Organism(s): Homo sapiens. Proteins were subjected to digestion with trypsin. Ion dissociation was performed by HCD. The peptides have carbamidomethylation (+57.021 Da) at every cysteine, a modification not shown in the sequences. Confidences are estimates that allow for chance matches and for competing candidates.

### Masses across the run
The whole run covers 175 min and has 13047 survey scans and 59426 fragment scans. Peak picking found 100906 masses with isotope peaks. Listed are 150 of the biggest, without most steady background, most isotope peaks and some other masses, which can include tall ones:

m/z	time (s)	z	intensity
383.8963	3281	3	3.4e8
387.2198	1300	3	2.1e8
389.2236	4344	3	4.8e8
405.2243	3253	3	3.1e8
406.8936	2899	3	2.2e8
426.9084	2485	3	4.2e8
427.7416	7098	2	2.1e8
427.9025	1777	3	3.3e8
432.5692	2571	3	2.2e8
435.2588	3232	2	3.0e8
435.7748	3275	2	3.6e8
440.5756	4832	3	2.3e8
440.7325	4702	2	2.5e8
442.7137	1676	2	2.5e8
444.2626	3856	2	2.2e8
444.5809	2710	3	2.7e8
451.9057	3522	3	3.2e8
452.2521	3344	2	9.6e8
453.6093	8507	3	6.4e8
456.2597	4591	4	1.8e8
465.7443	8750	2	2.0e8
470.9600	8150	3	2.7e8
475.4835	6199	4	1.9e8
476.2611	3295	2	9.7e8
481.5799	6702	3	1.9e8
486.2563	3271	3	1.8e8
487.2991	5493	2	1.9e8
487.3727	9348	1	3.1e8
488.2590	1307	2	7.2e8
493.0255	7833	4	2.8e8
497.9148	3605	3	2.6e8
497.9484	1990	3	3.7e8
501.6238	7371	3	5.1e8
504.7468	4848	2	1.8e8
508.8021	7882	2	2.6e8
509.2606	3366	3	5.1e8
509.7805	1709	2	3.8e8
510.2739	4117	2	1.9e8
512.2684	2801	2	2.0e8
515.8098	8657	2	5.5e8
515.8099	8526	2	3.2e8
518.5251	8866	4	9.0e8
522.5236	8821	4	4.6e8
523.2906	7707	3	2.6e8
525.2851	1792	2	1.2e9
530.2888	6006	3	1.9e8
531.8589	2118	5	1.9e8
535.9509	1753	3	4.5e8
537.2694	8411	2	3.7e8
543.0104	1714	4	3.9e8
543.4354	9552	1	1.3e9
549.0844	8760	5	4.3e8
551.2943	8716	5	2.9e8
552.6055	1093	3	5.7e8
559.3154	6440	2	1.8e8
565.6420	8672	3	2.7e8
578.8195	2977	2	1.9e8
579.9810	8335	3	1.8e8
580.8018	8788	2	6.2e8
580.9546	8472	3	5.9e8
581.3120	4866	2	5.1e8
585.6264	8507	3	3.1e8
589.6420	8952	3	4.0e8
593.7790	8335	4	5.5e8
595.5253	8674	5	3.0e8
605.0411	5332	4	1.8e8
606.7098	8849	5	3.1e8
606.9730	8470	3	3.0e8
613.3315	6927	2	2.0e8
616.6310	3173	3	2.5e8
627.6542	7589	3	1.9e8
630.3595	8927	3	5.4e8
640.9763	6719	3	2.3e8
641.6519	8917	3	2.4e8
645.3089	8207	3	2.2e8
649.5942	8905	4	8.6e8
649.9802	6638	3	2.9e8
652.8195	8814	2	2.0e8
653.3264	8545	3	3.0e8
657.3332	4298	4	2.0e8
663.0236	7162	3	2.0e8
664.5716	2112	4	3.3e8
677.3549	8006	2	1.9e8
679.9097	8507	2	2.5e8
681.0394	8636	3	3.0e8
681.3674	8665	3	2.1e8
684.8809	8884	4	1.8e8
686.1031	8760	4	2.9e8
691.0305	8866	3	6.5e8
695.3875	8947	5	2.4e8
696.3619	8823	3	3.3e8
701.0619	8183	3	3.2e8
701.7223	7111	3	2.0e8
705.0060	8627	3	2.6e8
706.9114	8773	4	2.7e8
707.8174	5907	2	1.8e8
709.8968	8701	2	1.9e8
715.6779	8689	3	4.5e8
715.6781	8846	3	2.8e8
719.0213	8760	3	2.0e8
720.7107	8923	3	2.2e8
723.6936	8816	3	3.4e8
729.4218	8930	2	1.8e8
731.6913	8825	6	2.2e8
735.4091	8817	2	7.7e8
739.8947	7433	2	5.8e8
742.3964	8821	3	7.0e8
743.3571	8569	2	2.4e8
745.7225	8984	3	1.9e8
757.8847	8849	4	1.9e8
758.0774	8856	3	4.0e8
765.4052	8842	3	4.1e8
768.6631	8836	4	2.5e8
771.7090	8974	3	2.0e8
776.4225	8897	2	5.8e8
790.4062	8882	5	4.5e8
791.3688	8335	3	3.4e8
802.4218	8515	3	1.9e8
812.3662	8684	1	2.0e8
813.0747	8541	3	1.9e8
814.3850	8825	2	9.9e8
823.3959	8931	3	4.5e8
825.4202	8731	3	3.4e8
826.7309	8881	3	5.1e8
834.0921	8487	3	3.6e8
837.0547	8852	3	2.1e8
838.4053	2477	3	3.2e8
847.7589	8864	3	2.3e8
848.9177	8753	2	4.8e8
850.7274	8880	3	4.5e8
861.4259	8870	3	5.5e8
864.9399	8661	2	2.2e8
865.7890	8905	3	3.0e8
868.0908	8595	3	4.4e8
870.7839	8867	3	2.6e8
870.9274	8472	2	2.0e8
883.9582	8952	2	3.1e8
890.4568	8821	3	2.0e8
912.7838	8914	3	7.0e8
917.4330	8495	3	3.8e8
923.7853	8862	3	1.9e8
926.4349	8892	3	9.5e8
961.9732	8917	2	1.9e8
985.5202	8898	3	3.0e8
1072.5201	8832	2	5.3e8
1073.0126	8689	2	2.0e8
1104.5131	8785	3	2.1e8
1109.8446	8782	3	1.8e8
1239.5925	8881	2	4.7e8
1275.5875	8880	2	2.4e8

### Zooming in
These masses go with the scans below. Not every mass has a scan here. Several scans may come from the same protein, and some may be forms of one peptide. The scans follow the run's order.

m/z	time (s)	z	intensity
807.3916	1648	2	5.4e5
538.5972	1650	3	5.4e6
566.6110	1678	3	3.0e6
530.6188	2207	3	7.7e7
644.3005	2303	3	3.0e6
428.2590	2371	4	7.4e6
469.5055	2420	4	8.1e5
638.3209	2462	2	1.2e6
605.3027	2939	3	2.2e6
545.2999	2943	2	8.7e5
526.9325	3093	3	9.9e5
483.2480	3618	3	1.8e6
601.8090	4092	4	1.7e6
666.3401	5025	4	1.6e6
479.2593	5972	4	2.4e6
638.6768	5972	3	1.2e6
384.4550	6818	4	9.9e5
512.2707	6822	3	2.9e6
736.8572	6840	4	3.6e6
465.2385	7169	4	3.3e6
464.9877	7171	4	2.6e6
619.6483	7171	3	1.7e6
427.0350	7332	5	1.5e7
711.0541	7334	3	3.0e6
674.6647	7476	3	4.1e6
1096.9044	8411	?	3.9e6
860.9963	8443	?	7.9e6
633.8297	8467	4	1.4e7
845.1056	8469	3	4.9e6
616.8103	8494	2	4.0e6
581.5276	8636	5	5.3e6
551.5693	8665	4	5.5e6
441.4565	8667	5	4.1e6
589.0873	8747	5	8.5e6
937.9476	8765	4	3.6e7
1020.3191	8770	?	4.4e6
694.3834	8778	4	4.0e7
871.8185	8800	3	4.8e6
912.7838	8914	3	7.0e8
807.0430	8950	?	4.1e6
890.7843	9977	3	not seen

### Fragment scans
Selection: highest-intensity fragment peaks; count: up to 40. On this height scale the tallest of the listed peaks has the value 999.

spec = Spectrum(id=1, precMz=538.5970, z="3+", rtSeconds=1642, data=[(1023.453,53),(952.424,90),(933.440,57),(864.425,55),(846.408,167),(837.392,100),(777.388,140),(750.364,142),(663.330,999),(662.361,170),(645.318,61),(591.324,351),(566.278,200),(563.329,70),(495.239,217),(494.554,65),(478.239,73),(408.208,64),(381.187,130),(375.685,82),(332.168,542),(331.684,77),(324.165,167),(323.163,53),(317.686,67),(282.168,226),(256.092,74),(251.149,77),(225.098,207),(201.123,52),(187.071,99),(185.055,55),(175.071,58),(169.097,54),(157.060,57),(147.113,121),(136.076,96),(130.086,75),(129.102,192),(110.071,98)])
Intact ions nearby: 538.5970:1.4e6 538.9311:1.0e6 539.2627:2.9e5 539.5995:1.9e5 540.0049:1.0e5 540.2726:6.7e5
Likeliest peptide: SHVGPIADSSPASSSSK (99%)
Peak annotations: 110.071 -> imm(H), 129.102 -> y1-H2O+, 130.086 -> y1-NH3+, 147.113 -> y1+, 157.060 -> int. SS-H2O, 169.097 -> int. PA, 175.071 -> int. SS, 187.071 -> int. AD, 225.098 -> b2+, 323.163 -> y7-H2O++, 324.165 -> b3+, 331.684 -> b7++, 332.168 -> y7++, 375.685 -> y8++, 381.187 -> b4+, 408.208 -> y4+, 478.239 -> b5+, 495.239 -> y5+, 563.329 -> a6+, 566.278 -> y6+, 591.324 -> b6+, 645.318 -> y7-H2O+, 662.361 -> b7+, 663.330 -> y7+, 750.364 -> y8+, 777.388 -> b8+, 837.392 -> y9+, 846.408 -> b9-H2O+, 864.425 -> b9+, 933.440 -> b10-H2O+, 952.424 -> y10+, 1023.453 -> y11+

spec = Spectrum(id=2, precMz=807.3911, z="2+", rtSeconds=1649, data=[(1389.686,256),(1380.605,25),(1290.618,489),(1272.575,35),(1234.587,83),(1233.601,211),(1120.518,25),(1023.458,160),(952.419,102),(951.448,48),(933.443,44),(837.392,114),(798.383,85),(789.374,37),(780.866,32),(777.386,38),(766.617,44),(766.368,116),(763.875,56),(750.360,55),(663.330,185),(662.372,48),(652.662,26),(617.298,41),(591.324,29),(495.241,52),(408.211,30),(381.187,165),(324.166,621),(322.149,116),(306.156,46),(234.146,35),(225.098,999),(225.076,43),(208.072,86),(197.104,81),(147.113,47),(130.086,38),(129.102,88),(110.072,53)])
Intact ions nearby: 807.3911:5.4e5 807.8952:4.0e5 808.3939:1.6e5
Same neutral mass as scan 1, in a different charge state and at about the same time. Shared peaks include that scan's y1+, y4+, y5+, y7+, y8+, y9+, y10+ and y11+.
Likeliest peptide: SHVGPIADSSPASSSSK (99%)
Peak annotations: 110.072 -> imm(H), 129.102 -> y1-H2O+, 130.086 -> y1-NH3+, 147.113 -> y1+, 197.104 -> a2+, 225.098 -> b2+, 234.146 -> y2+, 306.156 -> b3-H2O+, 324.166 -> b3+, 381.187 -> b4+, 408.211 -> y4+, 495.241 -> y5+, 591.324 -> b6+, 617.298 -> y13++, 663.330 -> y7+, 750.360 -> y8+, 763.875 -> y16++, 777.386 -> b8+, 798.383 -> parent-H2O++, 837.392 -> y9+, 933.443 -> b10-H2O+, 951.448 -> b10+, 952.419 -> y10+, 1023.458 -> y11+, 1233.601 -> y13+, 1290.618 -> y14+, 1389.686 -> y15+

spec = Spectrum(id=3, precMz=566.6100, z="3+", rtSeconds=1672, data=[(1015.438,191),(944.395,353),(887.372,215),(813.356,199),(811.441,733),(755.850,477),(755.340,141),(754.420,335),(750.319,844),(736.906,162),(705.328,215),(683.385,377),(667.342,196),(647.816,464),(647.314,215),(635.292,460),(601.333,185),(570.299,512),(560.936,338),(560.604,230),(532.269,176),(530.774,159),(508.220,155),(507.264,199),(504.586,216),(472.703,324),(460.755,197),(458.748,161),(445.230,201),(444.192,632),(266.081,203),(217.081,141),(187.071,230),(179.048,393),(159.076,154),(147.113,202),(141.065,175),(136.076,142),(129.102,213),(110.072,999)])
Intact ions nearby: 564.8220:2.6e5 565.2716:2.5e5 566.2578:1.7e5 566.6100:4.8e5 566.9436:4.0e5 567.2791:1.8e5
Likeliest peptide: (ac)-MAATNLENQLHSAQK (30%); something unlisted (70%)
Peak annotations: 110.072 -> imm(H), 129.102 -> y1-H2O+, 147.113 -> y1+, 560.604 -> parent-H2O+++, 560.936 -> parent-NH3+++, 570.299 -> y5+, 683.385 -> y6+, 755.340 -> b7-H2O+, 811.441 -> y7+, 1015.438 -> b9+

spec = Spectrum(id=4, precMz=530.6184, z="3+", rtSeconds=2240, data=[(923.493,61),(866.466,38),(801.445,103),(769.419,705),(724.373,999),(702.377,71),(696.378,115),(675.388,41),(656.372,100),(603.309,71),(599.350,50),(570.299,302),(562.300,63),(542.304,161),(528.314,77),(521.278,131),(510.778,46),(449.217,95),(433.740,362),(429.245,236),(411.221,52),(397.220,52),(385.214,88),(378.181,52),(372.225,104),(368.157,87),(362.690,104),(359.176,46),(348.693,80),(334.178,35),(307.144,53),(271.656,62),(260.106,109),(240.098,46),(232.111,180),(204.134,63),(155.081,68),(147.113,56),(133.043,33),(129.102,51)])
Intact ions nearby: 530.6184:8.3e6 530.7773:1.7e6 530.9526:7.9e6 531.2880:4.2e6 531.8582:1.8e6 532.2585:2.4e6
Likeliest peptide: not identified

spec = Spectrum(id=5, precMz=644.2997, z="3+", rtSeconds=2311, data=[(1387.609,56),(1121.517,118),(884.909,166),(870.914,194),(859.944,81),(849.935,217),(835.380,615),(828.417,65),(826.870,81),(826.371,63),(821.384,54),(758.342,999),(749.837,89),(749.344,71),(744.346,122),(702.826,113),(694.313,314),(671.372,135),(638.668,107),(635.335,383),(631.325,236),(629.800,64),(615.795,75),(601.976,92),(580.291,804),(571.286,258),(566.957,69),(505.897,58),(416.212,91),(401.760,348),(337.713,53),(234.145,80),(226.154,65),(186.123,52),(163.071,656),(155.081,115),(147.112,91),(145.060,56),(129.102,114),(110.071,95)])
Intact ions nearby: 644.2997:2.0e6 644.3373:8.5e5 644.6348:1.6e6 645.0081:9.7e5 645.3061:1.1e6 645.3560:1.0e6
Likeliest peptide: VERQFSTASDHEQPGVSG (90%)
Peak annotations: 110.071 -> imm(H), 145.060 -> y2-H2O+, 155.081 -> int. PG, 163.071 -> y2+, 416.212 -> y5+, 694.313 -> b12++, 749.344 -> b13-H2O++, 758.342 -> b13++, 826.371 -> b15-H2O++, 826.870 -> b15-NH3++, 835.380 -> b15++, 884.909 -> b16++, 1121.517 -> b10+, 1387.609 -> b12+

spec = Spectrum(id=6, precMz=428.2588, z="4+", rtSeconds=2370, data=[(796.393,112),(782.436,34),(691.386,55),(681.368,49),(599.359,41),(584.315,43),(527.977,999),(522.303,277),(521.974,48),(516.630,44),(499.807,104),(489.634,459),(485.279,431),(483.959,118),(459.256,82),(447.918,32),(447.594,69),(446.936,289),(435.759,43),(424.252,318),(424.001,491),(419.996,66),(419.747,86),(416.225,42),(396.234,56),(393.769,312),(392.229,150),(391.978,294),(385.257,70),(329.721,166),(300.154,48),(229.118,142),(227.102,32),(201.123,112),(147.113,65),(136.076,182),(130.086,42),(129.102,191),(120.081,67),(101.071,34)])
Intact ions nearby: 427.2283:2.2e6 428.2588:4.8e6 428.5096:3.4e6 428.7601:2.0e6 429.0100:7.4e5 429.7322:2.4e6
Likeliest peptide: unknown

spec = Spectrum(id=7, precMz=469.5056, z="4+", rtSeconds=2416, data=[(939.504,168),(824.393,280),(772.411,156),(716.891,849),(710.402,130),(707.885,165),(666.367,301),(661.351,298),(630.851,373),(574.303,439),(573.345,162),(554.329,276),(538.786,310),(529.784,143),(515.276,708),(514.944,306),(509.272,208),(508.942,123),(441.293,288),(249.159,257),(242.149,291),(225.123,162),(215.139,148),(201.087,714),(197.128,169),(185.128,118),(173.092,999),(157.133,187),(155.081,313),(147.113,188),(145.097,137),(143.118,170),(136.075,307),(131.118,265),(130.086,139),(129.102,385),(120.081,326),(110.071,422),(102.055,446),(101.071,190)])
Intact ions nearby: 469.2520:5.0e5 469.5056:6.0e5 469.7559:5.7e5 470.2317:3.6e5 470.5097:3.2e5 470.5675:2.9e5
Likeliest peptide: AELQTALAHTQHAARQK via the M+1 peak (99%)
Peak annotations: 101.071 -> imm(Q), 102.055 -> imm(E), 110.071 -> imm(H), 129.102 -> y1-H2O+, 130.086 -> y1-NH3+, 147.113 -> y1+, 157.133 -> int. AL-CO, 173.092 -> a2+, 185.128 -> int. AL, 201.087 -> b2+, 242.149 -> int. LQ, 529.784 -> y9-H2O++, 538.786 -> y9++, 573.345 -> y5+, 574.303 -> y10++, 630.851 -> y11++, 666.367 -> y12++, 707.885 -> y13-H2O++, 710.402 -> y6+, 716.891 -> y13++, 772.411 -> y14-NH3++, 939.504 -> y8+

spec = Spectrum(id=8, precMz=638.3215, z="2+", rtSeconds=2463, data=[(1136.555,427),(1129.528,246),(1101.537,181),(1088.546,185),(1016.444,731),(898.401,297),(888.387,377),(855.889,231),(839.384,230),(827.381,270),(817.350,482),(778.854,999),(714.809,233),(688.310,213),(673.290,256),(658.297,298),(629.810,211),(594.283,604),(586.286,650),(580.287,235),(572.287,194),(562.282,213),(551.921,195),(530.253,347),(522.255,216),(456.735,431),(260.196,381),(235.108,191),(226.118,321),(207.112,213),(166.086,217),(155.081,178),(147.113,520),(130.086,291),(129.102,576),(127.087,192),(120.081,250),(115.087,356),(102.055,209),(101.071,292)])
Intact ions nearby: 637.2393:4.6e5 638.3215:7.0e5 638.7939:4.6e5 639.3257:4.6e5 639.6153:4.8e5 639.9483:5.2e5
Likeliest peptide: RCEELEAQLK (99%)
Peak annotations: 101.071 -> imm(Q), 102.055 -> imm(E), 129.102 -> y1-H2O+, 130.086 -> y1-NH3+, 147.113 -> y1+, 260.196 -> y2+, 629.810 -> parent-NH3++, 688.310 -> b5+, 817.350 -> b6+, 888.387 -> b7+, 1016.444 -> b8+, 1101.537 -> a9+, 1129.528 -> b9+

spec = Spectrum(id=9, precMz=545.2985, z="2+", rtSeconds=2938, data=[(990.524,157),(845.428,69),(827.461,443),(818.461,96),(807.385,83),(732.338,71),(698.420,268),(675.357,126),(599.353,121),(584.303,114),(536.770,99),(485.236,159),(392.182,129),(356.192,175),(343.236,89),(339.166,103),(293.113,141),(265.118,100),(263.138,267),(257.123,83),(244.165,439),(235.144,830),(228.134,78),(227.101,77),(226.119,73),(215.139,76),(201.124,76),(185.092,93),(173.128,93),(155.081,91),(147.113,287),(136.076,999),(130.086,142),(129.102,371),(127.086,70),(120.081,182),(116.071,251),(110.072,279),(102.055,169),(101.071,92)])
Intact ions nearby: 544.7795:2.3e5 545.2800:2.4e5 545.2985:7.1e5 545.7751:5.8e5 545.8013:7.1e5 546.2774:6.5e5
Likeliest peptide: VYEVQQVPK (99%)
Peak annotations: 101.071 -> imm(Q), 102.055 -> imm(E), 129.102 -> y1-H2O+, 130.086 -> y1-NH3+, 136.076 -> imm(Y), 147.113 -> y1+, 228.134 -> int. VQ, 235.144 -> a2+, 244.165 -> y2+, 257.123 -> int. QQ, 263.138 -> b2+, 265.118 -> int. YE-CO, 293.113 -> int. YE, 343.236 -> y3+, 356.192 -> int. VQQ, 392.182 -> b3+, 485.236 -> int. EVQQ, 599.353 -> y5+, 698.420 -> y6+, 827.461 -> y7+, 990.524 -> y8+

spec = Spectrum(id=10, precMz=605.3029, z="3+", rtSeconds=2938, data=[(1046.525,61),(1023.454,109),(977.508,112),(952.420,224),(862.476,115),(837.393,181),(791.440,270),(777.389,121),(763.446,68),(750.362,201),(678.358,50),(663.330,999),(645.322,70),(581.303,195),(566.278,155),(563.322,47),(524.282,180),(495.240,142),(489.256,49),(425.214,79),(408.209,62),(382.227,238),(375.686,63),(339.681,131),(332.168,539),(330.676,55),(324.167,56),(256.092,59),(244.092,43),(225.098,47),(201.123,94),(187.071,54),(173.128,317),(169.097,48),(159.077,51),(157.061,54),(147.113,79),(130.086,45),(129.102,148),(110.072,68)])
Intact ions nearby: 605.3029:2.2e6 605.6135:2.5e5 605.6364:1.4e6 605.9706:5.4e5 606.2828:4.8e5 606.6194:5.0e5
Compared with scan 1, this peptide measures about 200.12 Da heavier. The peaks in common include that scan's y6+, y7+, y7++, y8+, y8++, y9+, y10+ and y11+. Moved by the same mass: that scan's b2+ to 425.214 (b4+ here), b3+ to 524.282 (b5+ here), b4+ to 581.303 (b6+ here), b5+ to 678.358 (b7+ here), b6+ to 791.440 (b8+ here).
Likeliest peptide: SISHVGPIADSSPASSSSK (99%)
Peak annotations: 110.072 -> imm(H), 129.102 -> y1-H2O+, 130.086 -> y1-NH3+, 147.113 -> y1+, 159.077 -> int. AS, 169.097 -> int. PA, 173.128 -> a2+, 187.071 -> int. AD, 201.123 -> b2+, 225.098 -> int. SH, 324.167 -> int. SHV, 330.676 -> b7-H2O++, 332.168 -> y7++, 339.681 -> b7++, 375.686 -> y8++, 408.209 -> y4+, 425.214 -> b4+, 489.256 -> b10++, 495.240 -> y5+, 524.282 -> b5+, 566.278 -> y6+, 581.303 -> b6+, 645.322 -> y7-H2O+, 663.330 -> y7+, 678.358 -> b7+, 750.362 -> y8+, 763.446 -> a8+, 791.440 -> b8+, 837.393 -> y9+, 862.476 -> b9+, 952.420 -> y10+, 977.508 -> b10+, 1023.454 -> y11+, 1046.525 -> b11-H2O+

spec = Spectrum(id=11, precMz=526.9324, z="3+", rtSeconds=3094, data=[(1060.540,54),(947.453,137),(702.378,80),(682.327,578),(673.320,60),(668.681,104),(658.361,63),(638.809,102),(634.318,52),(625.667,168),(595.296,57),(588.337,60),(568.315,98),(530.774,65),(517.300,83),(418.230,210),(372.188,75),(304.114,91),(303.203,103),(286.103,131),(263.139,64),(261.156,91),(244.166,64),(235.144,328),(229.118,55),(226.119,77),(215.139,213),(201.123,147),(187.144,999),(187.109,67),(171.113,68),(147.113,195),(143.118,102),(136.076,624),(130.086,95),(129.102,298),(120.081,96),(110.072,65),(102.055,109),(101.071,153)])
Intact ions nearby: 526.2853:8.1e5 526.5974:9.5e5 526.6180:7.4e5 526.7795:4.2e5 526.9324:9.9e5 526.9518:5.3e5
Likeliest peptide: LFQKN(deam)SPMEDLGAK (30%); LFQ(deam)KNSPMEDLGAK (25%); something unlisted (45%)
Peak annotations for the first candidate: 101.071 -> imm(Q), 102.055 -> imm(E), 120.081 -> imm(F), 129.102 -> y1-H2O+, 130.086 -> y1-NH3+, 147.113 -> y1+, 201.123 -> y2-NH3+, 261.156 -> b2+, 372.188 -> b3-NH3+, 947.453 -> b8+

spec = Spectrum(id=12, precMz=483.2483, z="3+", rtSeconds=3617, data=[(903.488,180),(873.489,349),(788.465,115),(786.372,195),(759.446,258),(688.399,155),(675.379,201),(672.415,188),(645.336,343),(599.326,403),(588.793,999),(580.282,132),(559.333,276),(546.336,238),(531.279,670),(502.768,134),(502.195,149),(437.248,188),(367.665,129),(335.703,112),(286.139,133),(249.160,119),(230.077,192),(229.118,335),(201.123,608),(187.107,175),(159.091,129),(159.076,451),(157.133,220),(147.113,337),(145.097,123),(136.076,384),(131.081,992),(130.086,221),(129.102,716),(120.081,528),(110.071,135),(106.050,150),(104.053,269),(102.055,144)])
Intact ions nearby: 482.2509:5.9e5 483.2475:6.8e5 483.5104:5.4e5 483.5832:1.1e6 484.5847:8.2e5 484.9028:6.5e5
Likeliest peptide: SAIDGMNSIARGQK (99%)
Peak annotations: 104.053 -> imm(M), 129.102 -> y1-H2O+, 130.086 -> y1-NH3+, 131.081 -> a2+, 147.113 -> y1+, 159.076 -> b2+, 201.123 -> int. SI, 229.118 -> int. ID, 286.139 -> int. IDG, 437.248 -> y8++, 502.768 -> y9++, 531.279 -> y10++, 559.333 -> y5+, 580.282 -> y11-NH3++, 588.793 -> y11++, 645.336 -> y12++, 672.415 -> y6+, 759.446 -> y7+, 873.489 -> y8+

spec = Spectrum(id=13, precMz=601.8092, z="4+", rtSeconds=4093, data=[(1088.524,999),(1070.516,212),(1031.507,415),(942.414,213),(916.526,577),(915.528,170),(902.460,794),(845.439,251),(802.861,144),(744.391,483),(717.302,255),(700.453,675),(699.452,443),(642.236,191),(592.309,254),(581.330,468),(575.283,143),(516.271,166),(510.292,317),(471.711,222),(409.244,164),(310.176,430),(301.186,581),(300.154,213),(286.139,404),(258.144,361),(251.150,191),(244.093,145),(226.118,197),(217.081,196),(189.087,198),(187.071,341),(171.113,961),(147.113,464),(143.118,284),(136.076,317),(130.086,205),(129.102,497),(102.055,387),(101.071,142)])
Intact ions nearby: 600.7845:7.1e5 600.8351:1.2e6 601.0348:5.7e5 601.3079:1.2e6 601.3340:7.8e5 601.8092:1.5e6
Likeliest peptide: IHGIIAEENKNLQPQGDEDPGK via the M+2 peak (55%); something unlisted (45%)
Peak annotations: 101.071 -> imm(Q), 102.055 -> imm(E), 129.102 -> y1-H2O+, 130.086 -> y1-NH3+, 147.113 -> y1+, 251.150 -> b2+, 301.186 -> y3+, 471.711 -> y9++, 717.302 -> y7+, 942.414 -> y9+

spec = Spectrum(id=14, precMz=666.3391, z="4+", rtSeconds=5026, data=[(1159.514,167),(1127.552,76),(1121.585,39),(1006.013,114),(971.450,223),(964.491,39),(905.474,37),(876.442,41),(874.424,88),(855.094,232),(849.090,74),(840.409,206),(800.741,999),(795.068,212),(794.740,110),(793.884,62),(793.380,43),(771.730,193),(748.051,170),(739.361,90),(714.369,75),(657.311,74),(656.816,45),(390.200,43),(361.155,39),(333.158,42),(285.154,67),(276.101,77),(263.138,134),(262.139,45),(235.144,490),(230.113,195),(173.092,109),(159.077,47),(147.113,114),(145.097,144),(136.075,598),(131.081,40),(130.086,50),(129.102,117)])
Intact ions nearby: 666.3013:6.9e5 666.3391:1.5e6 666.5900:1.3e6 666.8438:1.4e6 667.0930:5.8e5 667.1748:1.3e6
Likeliest peptide: VYSATNVELVTRTRTEHLSDQDK (99%)
Peak annotations: 129.102 -> y1-H2O+, 130.086 -> y1-NH3+, 131.081 -> int. SA-CO, 136.075 -> imm(Y), 145.097 -> int. AT-CO, 147.113 -> y1+, 159.077 -> int. SA, 173.092 -> int. AT, 235.144 -> a2+, 262.139 -> y2+, 263.138 -> b2+, 390.200 -> y3+, 656.816 -> y11-NH3++, 714.369 -> y18+++, 748.051 -> y19+++, 771.730 -> y20+++, 800.741 -> y21+++, 855.094 -> y22+++, 964.491 -> y16++, 971.450 -> y8+

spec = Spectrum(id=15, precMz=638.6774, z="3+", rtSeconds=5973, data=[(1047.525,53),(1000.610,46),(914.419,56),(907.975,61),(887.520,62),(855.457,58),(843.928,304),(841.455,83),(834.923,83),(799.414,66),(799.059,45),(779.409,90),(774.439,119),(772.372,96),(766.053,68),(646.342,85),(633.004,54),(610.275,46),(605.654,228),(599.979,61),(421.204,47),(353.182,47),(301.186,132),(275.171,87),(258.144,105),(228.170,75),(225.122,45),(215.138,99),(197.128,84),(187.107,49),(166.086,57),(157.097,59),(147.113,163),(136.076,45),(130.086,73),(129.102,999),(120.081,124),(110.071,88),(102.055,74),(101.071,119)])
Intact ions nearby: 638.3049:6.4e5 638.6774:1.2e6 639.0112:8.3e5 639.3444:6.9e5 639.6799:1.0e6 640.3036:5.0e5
Likeliest peptide: VKENENAELLKELEQK (99%)
Peak annotations: 101.071 -> imm(Q), 102.055 -> imm(E), 129.102 -> y1-H2O+, 130.086 -> y1-NH3+, 147.113 -> y1+, 228.170 -> b2+, 258.144 -> y2-NH3+, 275.171 -> y2+, 605.654 -> y15+++, 633.004 -> parent-NH3+++, 646.342 -> y5+, 774.439 -> y6+, 779.409 -> y13++, 834.923 -> y14-H2O++, 843.928 -> y14++, 887.520 -> y7+, 907.975 -> y15++, 914.419 -> b8+, 1000.610 -> y8+

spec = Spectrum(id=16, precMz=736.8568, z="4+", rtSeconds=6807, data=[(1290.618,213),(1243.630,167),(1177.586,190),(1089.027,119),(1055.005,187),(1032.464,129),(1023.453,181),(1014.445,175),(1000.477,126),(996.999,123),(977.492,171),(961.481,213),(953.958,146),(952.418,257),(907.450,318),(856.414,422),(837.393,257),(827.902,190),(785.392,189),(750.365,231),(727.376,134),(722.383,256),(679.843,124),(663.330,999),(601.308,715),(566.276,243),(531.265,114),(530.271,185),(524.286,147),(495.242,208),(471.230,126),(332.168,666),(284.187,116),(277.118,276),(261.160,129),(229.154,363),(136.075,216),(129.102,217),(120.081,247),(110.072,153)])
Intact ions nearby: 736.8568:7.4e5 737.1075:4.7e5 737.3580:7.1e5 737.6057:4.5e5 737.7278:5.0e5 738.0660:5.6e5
Relative to scan 10, this peptide measures about 1130.51 Da heavier. Recurring here: scan 10's y5+, y6+, y7+, y7++, y8+, y9+, y10+ and y11+.
Likeliest peptide: RFPEAPSCSVSISHVGPIADSSPASSSSK (99%)
Peak annotations: 110.072 -> imm(H), 120.081 -> imm(F), 129.102 -> y1-H2O+, 332.168 -> y7++, 495.242 -> y5+, 530.271 -> b4+, 566.276 -> y6+, 601.308 -> b5+, 663.330 -> y7+, 750.365 -> y8+, 785.392 -> b7+, 827.902 -> b15++, 837.393 -> y9+, 856.414 -> b16++, 907.450 -> y19++, 952.418 -> y10+, 961.481 -> b18++, 996.999 -> b19++, 1014.445 -> b9-H2O+, 1023.453 -> y11+, 1032.464 -> b9+, 1089.027 -> b21-H2O++, 1290.618 -> y14+

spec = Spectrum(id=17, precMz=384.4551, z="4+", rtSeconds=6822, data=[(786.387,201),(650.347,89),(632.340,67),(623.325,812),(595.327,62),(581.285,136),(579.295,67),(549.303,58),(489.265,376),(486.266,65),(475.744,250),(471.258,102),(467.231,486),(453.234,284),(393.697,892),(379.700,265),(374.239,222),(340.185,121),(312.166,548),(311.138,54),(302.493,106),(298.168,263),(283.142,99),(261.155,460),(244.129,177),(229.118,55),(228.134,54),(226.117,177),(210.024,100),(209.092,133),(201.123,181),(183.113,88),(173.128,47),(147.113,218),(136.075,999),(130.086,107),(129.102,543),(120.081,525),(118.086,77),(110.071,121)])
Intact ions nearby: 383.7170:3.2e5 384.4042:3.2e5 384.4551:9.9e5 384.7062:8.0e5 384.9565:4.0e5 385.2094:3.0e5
Likeliest peptide: DRITHYFIDLNK (99%)
Peak annotations: 110.071 -> imm(H), 120.081 -> imm(F), 129.102 -> y1-H2O+, 130.086 -> y1-NH3+, 136.075 -> imm(Y), 147.113 -> y1+, 201.123 -> int. ID-CO, 228.134 -> int. LN, 229.118 -> int. ID, 244.129 -> y2-NH3+, 261.155 -> y2+, 283.142 -> int. YF-CO, 311.138 -> int. YF, 312.166 -> b5++, 374.239 -> y3+, 393.697 -> b6++, 467.231 -> b7++, 471.258 -> y4-H2O+, 486.266 -> b4+, 489.265 -> y4+, 581.285 -> b9++, 595.327 -> a5+, 623.325 -> b5+, 632.340 -> y10++, 786.387 -> b6+

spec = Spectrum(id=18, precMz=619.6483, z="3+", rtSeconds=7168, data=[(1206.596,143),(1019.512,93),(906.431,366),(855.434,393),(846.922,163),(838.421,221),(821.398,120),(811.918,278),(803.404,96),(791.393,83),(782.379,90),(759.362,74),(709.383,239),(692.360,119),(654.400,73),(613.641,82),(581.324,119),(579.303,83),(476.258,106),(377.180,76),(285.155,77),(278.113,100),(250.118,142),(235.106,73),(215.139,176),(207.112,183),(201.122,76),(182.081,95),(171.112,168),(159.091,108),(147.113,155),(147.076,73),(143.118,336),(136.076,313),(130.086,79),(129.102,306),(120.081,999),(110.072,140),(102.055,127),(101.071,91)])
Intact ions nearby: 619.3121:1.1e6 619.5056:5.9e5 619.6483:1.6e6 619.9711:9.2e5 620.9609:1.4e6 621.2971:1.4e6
Likeliest peptide: FSSLRAEDIEQMRFK (99%)
Peak annotations: 101.071 -> imm(Q), 102.055 -> imm(E), 120.081 -> imm(F), 129.102 -> y1-H2O+, 130.086 -> y1-NH3+, 147.113 -> y1+, 201.122 -> int. SL, 207.112 -> a2+, 235.106 -> b2+, 476.258 -> y7++, 581.324 -> y4+, 613.641 -> parent-H2O+++, 692.360 -> y5-NH3+, 709.383 -> y5+, 782.379 -> b13++, 791.393 -> b7+, 803.404 -> y13-NH3++, 811.918 -> y13++, 821.398 -> y6-NH3+, 838.421 -> y6+, 846.922 -> b14-H2O++, 855.434 -> y14++, 906.431 -> b8+, 1019.512 -> b9+

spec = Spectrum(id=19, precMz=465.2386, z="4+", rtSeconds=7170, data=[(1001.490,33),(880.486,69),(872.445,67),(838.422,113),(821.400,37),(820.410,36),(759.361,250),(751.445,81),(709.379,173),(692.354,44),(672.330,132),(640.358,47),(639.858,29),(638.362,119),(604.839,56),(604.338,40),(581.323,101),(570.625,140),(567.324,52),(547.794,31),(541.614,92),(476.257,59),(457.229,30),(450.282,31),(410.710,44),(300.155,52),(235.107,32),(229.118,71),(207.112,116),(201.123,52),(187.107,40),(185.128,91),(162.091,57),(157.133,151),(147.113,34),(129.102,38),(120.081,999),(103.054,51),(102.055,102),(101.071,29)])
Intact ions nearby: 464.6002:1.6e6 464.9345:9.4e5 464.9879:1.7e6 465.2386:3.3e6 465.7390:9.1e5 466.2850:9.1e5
Likeliest peptide: FSSLRAEDIEQMRFK via the M+1 peak (99%)
Peak annotations: 101.071 -> imm(Q), 102.055 -> imm(E), 120.081 -> imm(F), 129.102 -> y1-H2O+, 147.113 -> y1+, 201.123 -> int. SL, 207.112 -> a2+, 229.118 -> int. DI, 235.107 -> b2+, 410.710 -> y6-H2O++, 450.282 -> y3+, 476.257 -> y7++, 541.614 -> y13+++, 570.625 -> y14+++, 581.323 -> y4+, 692.354 -> y5-NH3+, 709.379 -> y5+, 820.410 -> y6-H2O+, 821.400 -> y6-NH3+, 838.422 -> y6+

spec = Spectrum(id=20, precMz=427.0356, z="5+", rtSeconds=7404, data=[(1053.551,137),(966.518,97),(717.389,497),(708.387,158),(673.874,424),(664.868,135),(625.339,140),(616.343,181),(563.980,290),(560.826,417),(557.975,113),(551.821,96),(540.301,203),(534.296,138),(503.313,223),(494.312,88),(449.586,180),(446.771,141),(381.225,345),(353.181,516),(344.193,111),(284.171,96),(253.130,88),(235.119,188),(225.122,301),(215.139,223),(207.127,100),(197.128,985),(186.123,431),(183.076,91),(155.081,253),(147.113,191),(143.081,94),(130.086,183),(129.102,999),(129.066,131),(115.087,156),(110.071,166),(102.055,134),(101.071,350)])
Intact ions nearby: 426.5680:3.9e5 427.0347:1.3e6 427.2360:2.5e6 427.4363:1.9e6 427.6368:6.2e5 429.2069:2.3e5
Likeliest peptide: ELQAAGKSPEDLERLLPHK (99%)
Peak annotations: 101.071 -> imm(Q), 102.055 -> a1+, 110.071 -> imm(H), 115.087 -> int. AA-CO, 129.066 -> int. AG, 129.102 -> y1-H2O+, 130.086 -> y1-NH3+, 143.081 -> int. AA, 147.113 -> y1+, 186.123 -> int. GK, 215.139 -> a2+, 225.122 -> b2-H2O+, 235.119 -> int. PH, 284.171 -> y2+, 344.193 -> int. AGKS, 353.181 -> b3-H2O+, 381.225 -> y3+, 446.771 -> y7++, 449.586 -> y11+++, 494.312 -> y4+, 503.313 -> y8++, 540.301 -> y14+++, 551.821 -> y9-H2O++, 560.826 -> y9++, 563.980 -> y15+++, 616.343 -> y10-H2O++, 664.868 -> y11-H2O++, 673.874 -> y11++, 708.387 -> y12-H2O++, 717.389 -> y12++

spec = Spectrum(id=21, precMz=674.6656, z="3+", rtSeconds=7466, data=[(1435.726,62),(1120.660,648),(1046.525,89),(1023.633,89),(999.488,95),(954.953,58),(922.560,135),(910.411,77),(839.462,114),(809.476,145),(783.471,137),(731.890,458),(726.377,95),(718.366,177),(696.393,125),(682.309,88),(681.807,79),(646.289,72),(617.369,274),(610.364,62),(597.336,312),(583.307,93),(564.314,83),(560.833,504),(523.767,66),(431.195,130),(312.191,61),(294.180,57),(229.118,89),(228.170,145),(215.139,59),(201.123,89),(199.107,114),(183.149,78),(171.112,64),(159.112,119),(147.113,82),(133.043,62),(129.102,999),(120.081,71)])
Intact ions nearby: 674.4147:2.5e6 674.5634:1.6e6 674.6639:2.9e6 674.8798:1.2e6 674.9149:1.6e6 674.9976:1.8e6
Likeliest peptide: LDDDKPPEICLEPREPV (99%)
Peak annotations: 133.043 -> imm(C(cam)), 201.123 -> a2+, 215.139 -> y2+, 229.118 -> b2+, 597.336 -> y5+, 718.366 -> y12++, 726.377 -> y6+, 839.462 -> y7+, 910.411 -> b8+, 954.953 -> y16++, 999.488 -> y8+, 1435.726 -> y12+

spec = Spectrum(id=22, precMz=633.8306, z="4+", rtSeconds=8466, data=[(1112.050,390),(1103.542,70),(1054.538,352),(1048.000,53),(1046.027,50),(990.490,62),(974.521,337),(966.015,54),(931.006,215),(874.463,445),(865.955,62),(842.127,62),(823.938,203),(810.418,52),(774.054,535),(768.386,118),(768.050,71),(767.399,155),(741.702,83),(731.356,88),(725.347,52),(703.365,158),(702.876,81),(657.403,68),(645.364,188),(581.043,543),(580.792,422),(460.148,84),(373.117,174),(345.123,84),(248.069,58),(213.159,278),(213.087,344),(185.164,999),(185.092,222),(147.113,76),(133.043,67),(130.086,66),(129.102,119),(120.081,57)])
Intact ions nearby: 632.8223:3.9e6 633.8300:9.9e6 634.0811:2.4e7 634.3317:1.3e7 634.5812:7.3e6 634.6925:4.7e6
Likeliest peptide: VIPDCSLTLEDFLRYRHQAAK (99%)
Peak annotations: 120.081 -> imm(F), 129.102 -> y1-H2O+, 130.086 -> y1-NH3+, 133.043 -> imm(C(cam)), 147.113 -> y1+, 185.092 -> int. PD-CO, 185.164 -> a2+, 213.087 -> int. PD, 213.159 -> b2+, 248.069 -> int. CS, 373.117 -> int. PDC, 460.148 -> int. PDCS, 580.792 -> y19++++, 581.043 -> y19++++ iso1, 645.364 -> y10++, 702.876 -> y11++, 703.365 -> y17+++, 741.702 -> y18+++, 767.399 -> y12++, 774.054 -> y19+++, 823.938 -> y13++, 865.955 -> y14-NH3++, 874.463 -> y14++, 931.006 -> y15++, 966.015 -> y16-NH3++, 974.521 -> y16++, 1046.027 -> y17-NH3++, 1054.538 -> y17++, 1103.542 -> y18-NH3++, 1112.050 -> y18++

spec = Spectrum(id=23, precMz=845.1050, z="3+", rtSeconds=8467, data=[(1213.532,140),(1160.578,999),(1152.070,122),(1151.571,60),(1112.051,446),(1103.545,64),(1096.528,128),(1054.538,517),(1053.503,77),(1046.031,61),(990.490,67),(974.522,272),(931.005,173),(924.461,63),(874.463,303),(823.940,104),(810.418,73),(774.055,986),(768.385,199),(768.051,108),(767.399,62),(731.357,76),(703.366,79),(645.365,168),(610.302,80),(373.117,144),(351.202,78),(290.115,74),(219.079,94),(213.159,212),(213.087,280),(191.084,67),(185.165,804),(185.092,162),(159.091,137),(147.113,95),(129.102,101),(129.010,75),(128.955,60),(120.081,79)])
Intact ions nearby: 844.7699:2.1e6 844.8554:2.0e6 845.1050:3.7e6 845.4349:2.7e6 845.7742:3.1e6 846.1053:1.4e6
Likeliest peptide: VIPDCSLTLEDFLRYRHQAAK via the M+1 peak (99%)
Peak annotations: 120.081 -> imm(F), 129.102 -> y1-H2O+, 147.113 -> y1+, 185.092 -> int. PD-CO, 185.165 -> a2+, 213.087 -> int. PD, 213.159 -> b2+, 373.117 -> int. PDC, 645.365 -> y10++, 767.399 -> y12++, 774.055 -> y19+++, 823.940 -> y13++, 874.463 -> y14++, 931.005 -> y15++, 974.522 -> y16++, 1046.031 -> y17-NH3++, 1054.538 -> y17++, 1103.545 -> y18-NH3++, 1112.051 -> y18++, 1151.571 -> y19-H2O++, 1152.070 -> y19-NH3++, 1160.578 -> y19++

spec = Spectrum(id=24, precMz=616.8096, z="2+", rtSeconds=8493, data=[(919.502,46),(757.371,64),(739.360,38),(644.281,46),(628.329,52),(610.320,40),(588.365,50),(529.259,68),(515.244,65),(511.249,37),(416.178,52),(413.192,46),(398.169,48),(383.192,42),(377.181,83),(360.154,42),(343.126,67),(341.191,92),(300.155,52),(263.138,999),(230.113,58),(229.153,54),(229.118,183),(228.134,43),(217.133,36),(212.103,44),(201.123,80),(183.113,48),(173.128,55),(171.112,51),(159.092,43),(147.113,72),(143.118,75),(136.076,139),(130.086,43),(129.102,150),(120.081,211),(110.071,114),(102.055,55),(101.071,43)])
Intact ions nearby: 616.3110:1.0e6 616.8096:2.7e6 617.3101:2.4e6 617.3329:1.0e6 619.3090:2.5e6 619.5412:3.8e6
Likeliest peptide: unknown

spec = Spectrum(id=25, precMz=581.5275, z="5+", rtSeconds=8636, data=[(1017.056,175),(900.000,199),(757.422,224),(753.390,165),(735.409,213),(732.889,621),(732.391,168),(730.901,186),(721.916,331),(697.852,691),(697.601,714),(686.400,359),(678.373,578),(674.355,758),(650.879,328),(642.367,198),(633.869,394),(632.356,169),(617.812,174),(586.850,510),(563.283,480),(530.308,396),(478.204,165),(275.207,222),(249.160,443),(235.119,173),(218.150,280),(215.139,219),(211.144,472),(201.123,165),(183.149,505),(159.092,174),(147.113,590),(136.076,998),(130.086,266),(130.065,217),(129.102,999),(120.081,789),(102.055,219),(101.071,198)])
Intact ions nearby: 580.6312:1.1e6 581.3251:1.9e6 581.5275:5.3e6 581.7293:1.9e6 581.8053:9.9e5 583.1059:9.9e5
Likeliest peptide: IPIFSAAGLPHNEIAAQICRQAGLVKK via the M+1 peak (90%)
Peak annotations: 101.071 -> imm(Q), 102.055 -> imm(E), 120.081 -> imm(F), 129.102 -> y1-H2O+, 130.086 -> y1-NH3+, 147.113 -> y1+, 183.149 -> a2+, 211.144 -> b2+, 235.119 -> int. PH, 275.207 -> y2+, 478.204 -> int. PHNE, 530.308 -> y9++, 586.850 -> y10++, 642.367 -> y11-NH3++, 650.879 -> y11++, 674.355 -> b13++, 678.373 -> y18+++, 686.400 -> y12++, 721.916 -> y13++, 730.901 -> b14++, 757.422 -> b8+, 900.000 -> y16++, 1017.056 -> y18++

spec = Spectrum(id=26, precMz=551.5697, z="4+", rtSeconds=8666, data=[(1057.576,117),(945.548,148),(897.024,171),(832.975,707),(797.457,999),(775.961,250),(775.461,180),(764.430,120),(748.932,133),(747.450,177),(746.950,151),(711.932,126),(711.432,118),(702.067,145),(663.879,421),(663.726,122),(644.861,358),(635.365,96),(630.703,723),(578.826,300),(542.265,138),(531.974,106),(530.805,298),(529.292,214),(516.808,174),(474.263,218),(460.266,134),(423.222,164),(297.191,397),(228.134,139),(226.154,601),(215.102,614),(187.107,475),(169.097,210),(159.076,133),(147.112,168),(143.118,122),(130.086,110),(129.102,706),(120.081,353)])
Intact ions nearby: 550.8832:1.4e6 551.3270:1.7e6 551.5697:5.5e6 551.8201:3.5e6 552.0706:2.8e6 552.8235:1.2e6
Likeliest peptide: VDVPKAPGLGLVLERVHFEK (99%)
Peak annotations: 120.081 -> imm(F), 129.102 -> y1-H2O+, 130.086 -> y1-NH3+, 147.112 -> y1+, 169.097 -> int. AP, 187.107 -> a2+, 215.102 -> b2+, 226.154 -> int. PK, 228.134 -> int. GLG, 297.191 -> int. PKA, 423.222 -> y3+, 529.292 -> y8++, 531.974 -> y14+++, 578.826 -> y9++, 630.703 -> y17+++, 635.365 -> y10++, 663.726 -> y18+++, 663.879 -> y11++, 702.067 -> y19+++, 748.932 -> y13++, 764.430 -> b8+, 797.457 -> y14++, 832.975 -> y15++, 897.024 -> y16++, 945.548 -> y17++, 1057.576 -> y8+

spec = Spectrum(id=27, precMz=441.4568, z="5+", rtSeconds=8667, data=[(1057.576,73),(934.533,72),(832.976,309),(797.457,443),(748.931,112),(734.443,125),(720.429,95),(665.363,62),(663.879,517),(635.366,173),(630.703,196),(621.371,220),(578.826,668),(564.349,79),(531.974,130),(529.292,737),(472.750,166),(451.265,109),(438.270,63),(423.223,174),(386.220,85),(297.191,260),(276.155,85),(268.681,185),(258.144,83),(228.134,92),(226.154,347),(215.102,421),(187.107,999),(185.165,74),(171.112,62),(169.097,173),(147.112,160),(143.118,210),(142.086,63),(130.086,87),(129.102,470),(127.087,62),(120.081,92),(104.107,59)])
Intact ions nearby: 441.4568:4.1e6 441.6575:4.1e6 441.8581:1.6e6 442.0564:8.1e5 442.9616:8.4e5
The same neutral mass as scan 26, in a different charge state and at about the same time. Shared peaks include that scan's y9++, y10++, y11++, y13++, y14++, y14+++, y15++ and y17+++.
Likeliest peptide: VDVPKAPGLGLVLERVHFEK (99%)
Peak annotations: 120.081 -> imm(F), 129.102 -> y1-H2O+, 130.086 -> y1-NH3+, 143.118 -> int. GL-CO, 147.112 -> y1+, 169.097 -> int. AP, 171.112 -> int. GL, 187.107 -> a2+, 215.102 -> b2+, 226.154 -> int. PK, 228.134 -> int. GLG, 258.144 -> y2-H2O+, 276.155 -> y2+, 297.191 -> int. PKA, 386.220 -> y9+++, 423.223 -> y3+, 438.270 -> int. PGLGL, 451.265 -> int. PKAPG, 472.750 -> y7++, 529.292 -> y8++, 531.974 -> y14+++, 564.349 -> int. PKAPGL, 578.826 -> y9++, 630.703 -> y17+++, 635.366 -> y10++, 663.879 -> y11++, 748.931 -> y13++, 797.457 -> y14++, 832.976 -> y15++, 934.533 -> b10+, 1057.576 -> y8+

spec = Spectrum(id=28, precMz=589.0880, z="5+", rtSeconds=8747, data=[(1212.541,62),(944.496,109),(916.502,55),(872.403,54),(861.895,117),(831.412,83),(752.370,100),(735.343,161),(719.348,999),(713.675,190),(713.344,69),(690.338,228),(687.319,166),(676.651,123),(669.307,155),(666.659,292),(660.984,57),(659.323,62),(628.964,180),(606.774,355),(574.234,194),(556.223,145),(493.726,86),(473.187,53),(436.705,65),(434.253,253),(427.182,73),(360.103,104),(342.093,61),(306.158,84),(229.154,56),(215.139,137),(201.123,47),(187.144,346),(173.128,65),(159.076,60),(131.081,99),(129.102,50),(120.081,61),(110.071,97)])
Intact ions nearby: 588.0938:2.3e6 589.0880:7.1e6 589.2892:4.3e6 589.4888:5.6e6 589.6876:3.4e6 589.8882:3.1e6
Likeliest peptide: TIEDDLVSALVRSGCIPENHGEDMRK (90%)
Peak annotations: 110.071 -> imm(H), 129.102 -> y1-H2O+, 131.081 -> int. SA-CO, 159.076 -> int. SA, 187.144 -> a2+, 215.139 -> b2+, 342.093 -> int. EDD-H2O, 360.103 -> int. EDD, 434.253 -> y3+, 436.705 -> y7++, 473.187 -> int. IEDD, 493.726 -> y8++, 556.223 -> b5-H2O+, 574.234 -> b5+, 606.774 -> y10++, 628.964 -> y16+++, 659.323 -> a6+, 666.659 -> y17+++, 669.307 -> b6-H2O+, 687.319 -> b6+, 690.338 -> y18+++, 719.348 -> y19+++, 735.343 -> y6+, 752.370 -> y20+++, 872.403 -> y7+, 1212.541 -> y10+

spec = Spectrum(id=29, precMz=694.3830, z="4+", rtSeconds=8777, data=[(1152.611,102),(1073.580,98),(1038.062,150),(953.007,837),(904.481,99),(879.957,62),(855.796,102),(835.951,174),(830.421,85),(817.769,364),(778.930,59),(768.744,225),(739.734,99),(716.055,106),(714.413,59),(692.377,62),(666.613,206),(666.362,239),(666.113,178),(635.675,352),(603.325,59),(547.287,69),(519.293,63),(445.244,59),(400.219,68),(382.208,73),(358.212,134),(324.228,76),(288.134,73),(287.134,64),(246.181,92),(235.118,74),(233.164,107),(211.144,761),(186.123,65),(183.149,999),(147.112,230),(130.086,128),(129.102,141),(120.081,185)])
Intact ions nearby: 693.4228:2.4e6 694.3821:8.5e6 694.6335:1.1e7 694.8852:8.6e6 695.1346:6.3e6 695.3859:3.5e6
Likeliest peptide: IPIFSAAGLPHNEIAAQICRQAGLVK (99%)
Peak annotations: 120.081 -> imm(F), 129.102 -> y1-H2O+, 130.086 -> y1-NH3+, 147.112 -> y1+, 183.149 -> a2+, 211.144 -> b2+, 235.118 -> int. PH, 246.181 -> y2+, 287.134 -> int. SAAG, 324.228 -> b3+, 358.212 -> int. PIF, 445.244 -> int. PIFS, 603.325 -> y16+++, 635.675 -> y17+++, 666.113 -> y25++++, 666.362 -> y25++++ iso1, 666.613 -> y25++++ iso2, 692.377 -> y19+++, 714.413 -> y13++, 716.055 -> y20+++, 739.734 -> y21+++, 768.744 -> y22+++, 778.930 -> y14++, 817.769 -> y23+++, 835.951 -> y15++, 904.481 -> y16++, 953.007 -> y17++, 1038.062 -> y19++, 1073.580 -> y20++, 1152.611 -> y22++

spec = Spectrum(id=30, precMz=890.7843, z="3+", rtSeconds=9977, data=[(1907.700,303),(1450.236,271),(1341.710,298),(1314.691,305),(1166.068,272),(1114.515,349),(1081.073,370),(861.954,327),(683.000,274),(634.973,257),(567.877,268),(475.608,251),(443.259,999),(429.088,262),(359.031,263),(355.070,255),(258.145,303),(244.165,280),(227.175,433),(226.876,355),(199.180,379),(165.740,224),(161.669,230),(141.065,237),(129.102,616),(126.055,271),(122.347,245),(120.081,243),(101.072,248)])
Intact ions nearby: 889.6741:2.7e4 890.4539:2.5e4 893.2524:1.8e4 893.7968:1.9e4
Likeliest peptide: none found

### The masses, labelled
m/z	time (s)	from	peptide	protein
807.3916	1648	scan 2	SHVGPIADSSPASSSSK	PHF24
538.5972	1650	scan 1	SHVGPIADSSPASSSSK	PHF24
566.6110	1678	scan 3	(ac)-MAATNLENQLHSAQK (only a guess)	CCDC92, if the peptide is right
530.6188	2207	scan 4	unknown	-
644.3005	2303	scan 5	VERQFSTASDHEQPGVSG	TBC1D9B
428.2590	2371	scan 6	unknown	-
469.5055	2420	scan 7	AELQTALAHTQHAARQK via the M+1 peak	GOLGA2
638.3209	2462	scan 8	RCEELEAQLK	CCDC92
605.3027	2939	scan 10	SISHVGPIADSSPASSSSK	PHF24
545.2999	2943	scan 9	VYEVQQVPK	ANGEL2
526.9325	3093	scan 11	LFQKN(deam)SPMEDLGAK (only a guess)	TBC1D9B, if the peptide is right
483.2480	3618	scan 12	SAIDGMNSIARGQK	ATP6V1B2
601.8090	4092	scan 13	IHGIIAEENKNLQPQGDEDPGK via the M+2 peak (uncertain)	TBC1D9B, if the peptide is right
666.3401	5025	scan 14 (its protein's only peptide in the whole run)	VYSATNVELVTRTRTEHLSDQDK	ANKRD13D (rests on one peptide)
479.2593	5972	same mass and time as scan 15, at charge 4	VKENENAELLKELEQK	CCDC92
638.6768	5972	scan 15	VKENENAELLKELEQK	CCDC92
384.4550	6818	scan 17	DRITHYFIDLNK	PHYHIPL
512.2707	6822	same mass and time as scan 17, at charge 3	DRITHYFIDLNK	PHYHIPL
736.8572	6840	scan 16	RFPEAPSCSVSISHVGPIADSSPASSSSK	PHF24
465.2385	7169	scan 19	FSSLRAEDIEQMRFK via the M+1 peak	TBC1D9B
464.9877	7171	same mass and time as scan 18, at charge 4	FSSLRAEDIEQMRFK	TBC1D9B
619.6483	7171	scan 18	FSSLRAEDIEQMRFK	TBC1D9B
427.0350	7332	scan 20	ELQAAGKSPEDLERLLPHK	GPI
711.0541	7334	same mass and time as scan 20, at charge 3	ELQAAGKSPEDLERLLPHK	GPI
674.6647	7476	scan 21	LDDDKPPEICLEPREPV	PHF24
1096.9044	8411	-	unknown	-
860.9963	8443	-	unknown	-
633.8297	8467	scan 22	VIPDCSLTLEDFLRYRHQAAK	PHF24
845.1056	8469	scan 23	VIPDCSLTLEDFLRYRHQAAK via the M+1 peak	PHF24
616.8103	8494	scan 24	unknown	-
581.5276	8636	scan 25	IPIFSAAGLPHNEIAAQICRQAGLVKK via the M+1 peak	ATP6V1B2 (or a close relative)
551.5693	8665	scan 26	VDVPKAPGLGLVLERVHFEK	PUS1
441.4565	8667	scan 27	VDVPKAPGLGLVLERVHFEK	PUS1
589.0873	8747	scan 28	TIEDDLVSALVRSGCIPENHGEDMRK	PUS1
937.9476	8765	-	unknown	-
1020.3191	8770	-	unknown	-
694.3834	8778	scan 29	IPIFSAAGLPHNEIAAQICRQAGLVK	ATP6V1B2 (or a close relative)
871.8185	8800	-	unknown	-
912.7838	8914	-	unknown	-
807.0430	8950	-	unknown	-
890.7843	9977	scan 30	unknown	-

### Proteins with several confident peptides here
- Scans 1, 2, 10, 16, 21, 22 and 23: 5 peptides of PHD finger protein 24 (PHF24, Q9UPV7). These scans cover residues 111-127, 212-232 and 327-355 of its 400 residues.
- Scans 5, 18 and 19: 2 peptides of TBC1 domain family member 9B (TBC1D9B, Q66K14). These scans cover residues 774-788 and 1233-1250 of its 1250 residues. Scans 11 and 13 may belong here too.
- Scans 8 and 15: 2 peptides of Coiled-coil domain-containing protein 92 (CCDC92, Q53HC0). These scans cover residues 87-112 of its 331 residues. Scan 3 may belong here too.
- Scans 12, 25 and 29: 3 peptides of V-type proton ATPase subunit B, brain isoform (ATP6V1B2, P21281). These scans cover residues 175-215 of its 511 residues. 2 of the peptides could also come from a close relative.
- Scans 26, 27 and 28: 2 peptides of Pseudouridylate synthase 1 homolog (PUS1, Q9Y606). These scans cover residues 111-136 and 323-342 of its 427 residues.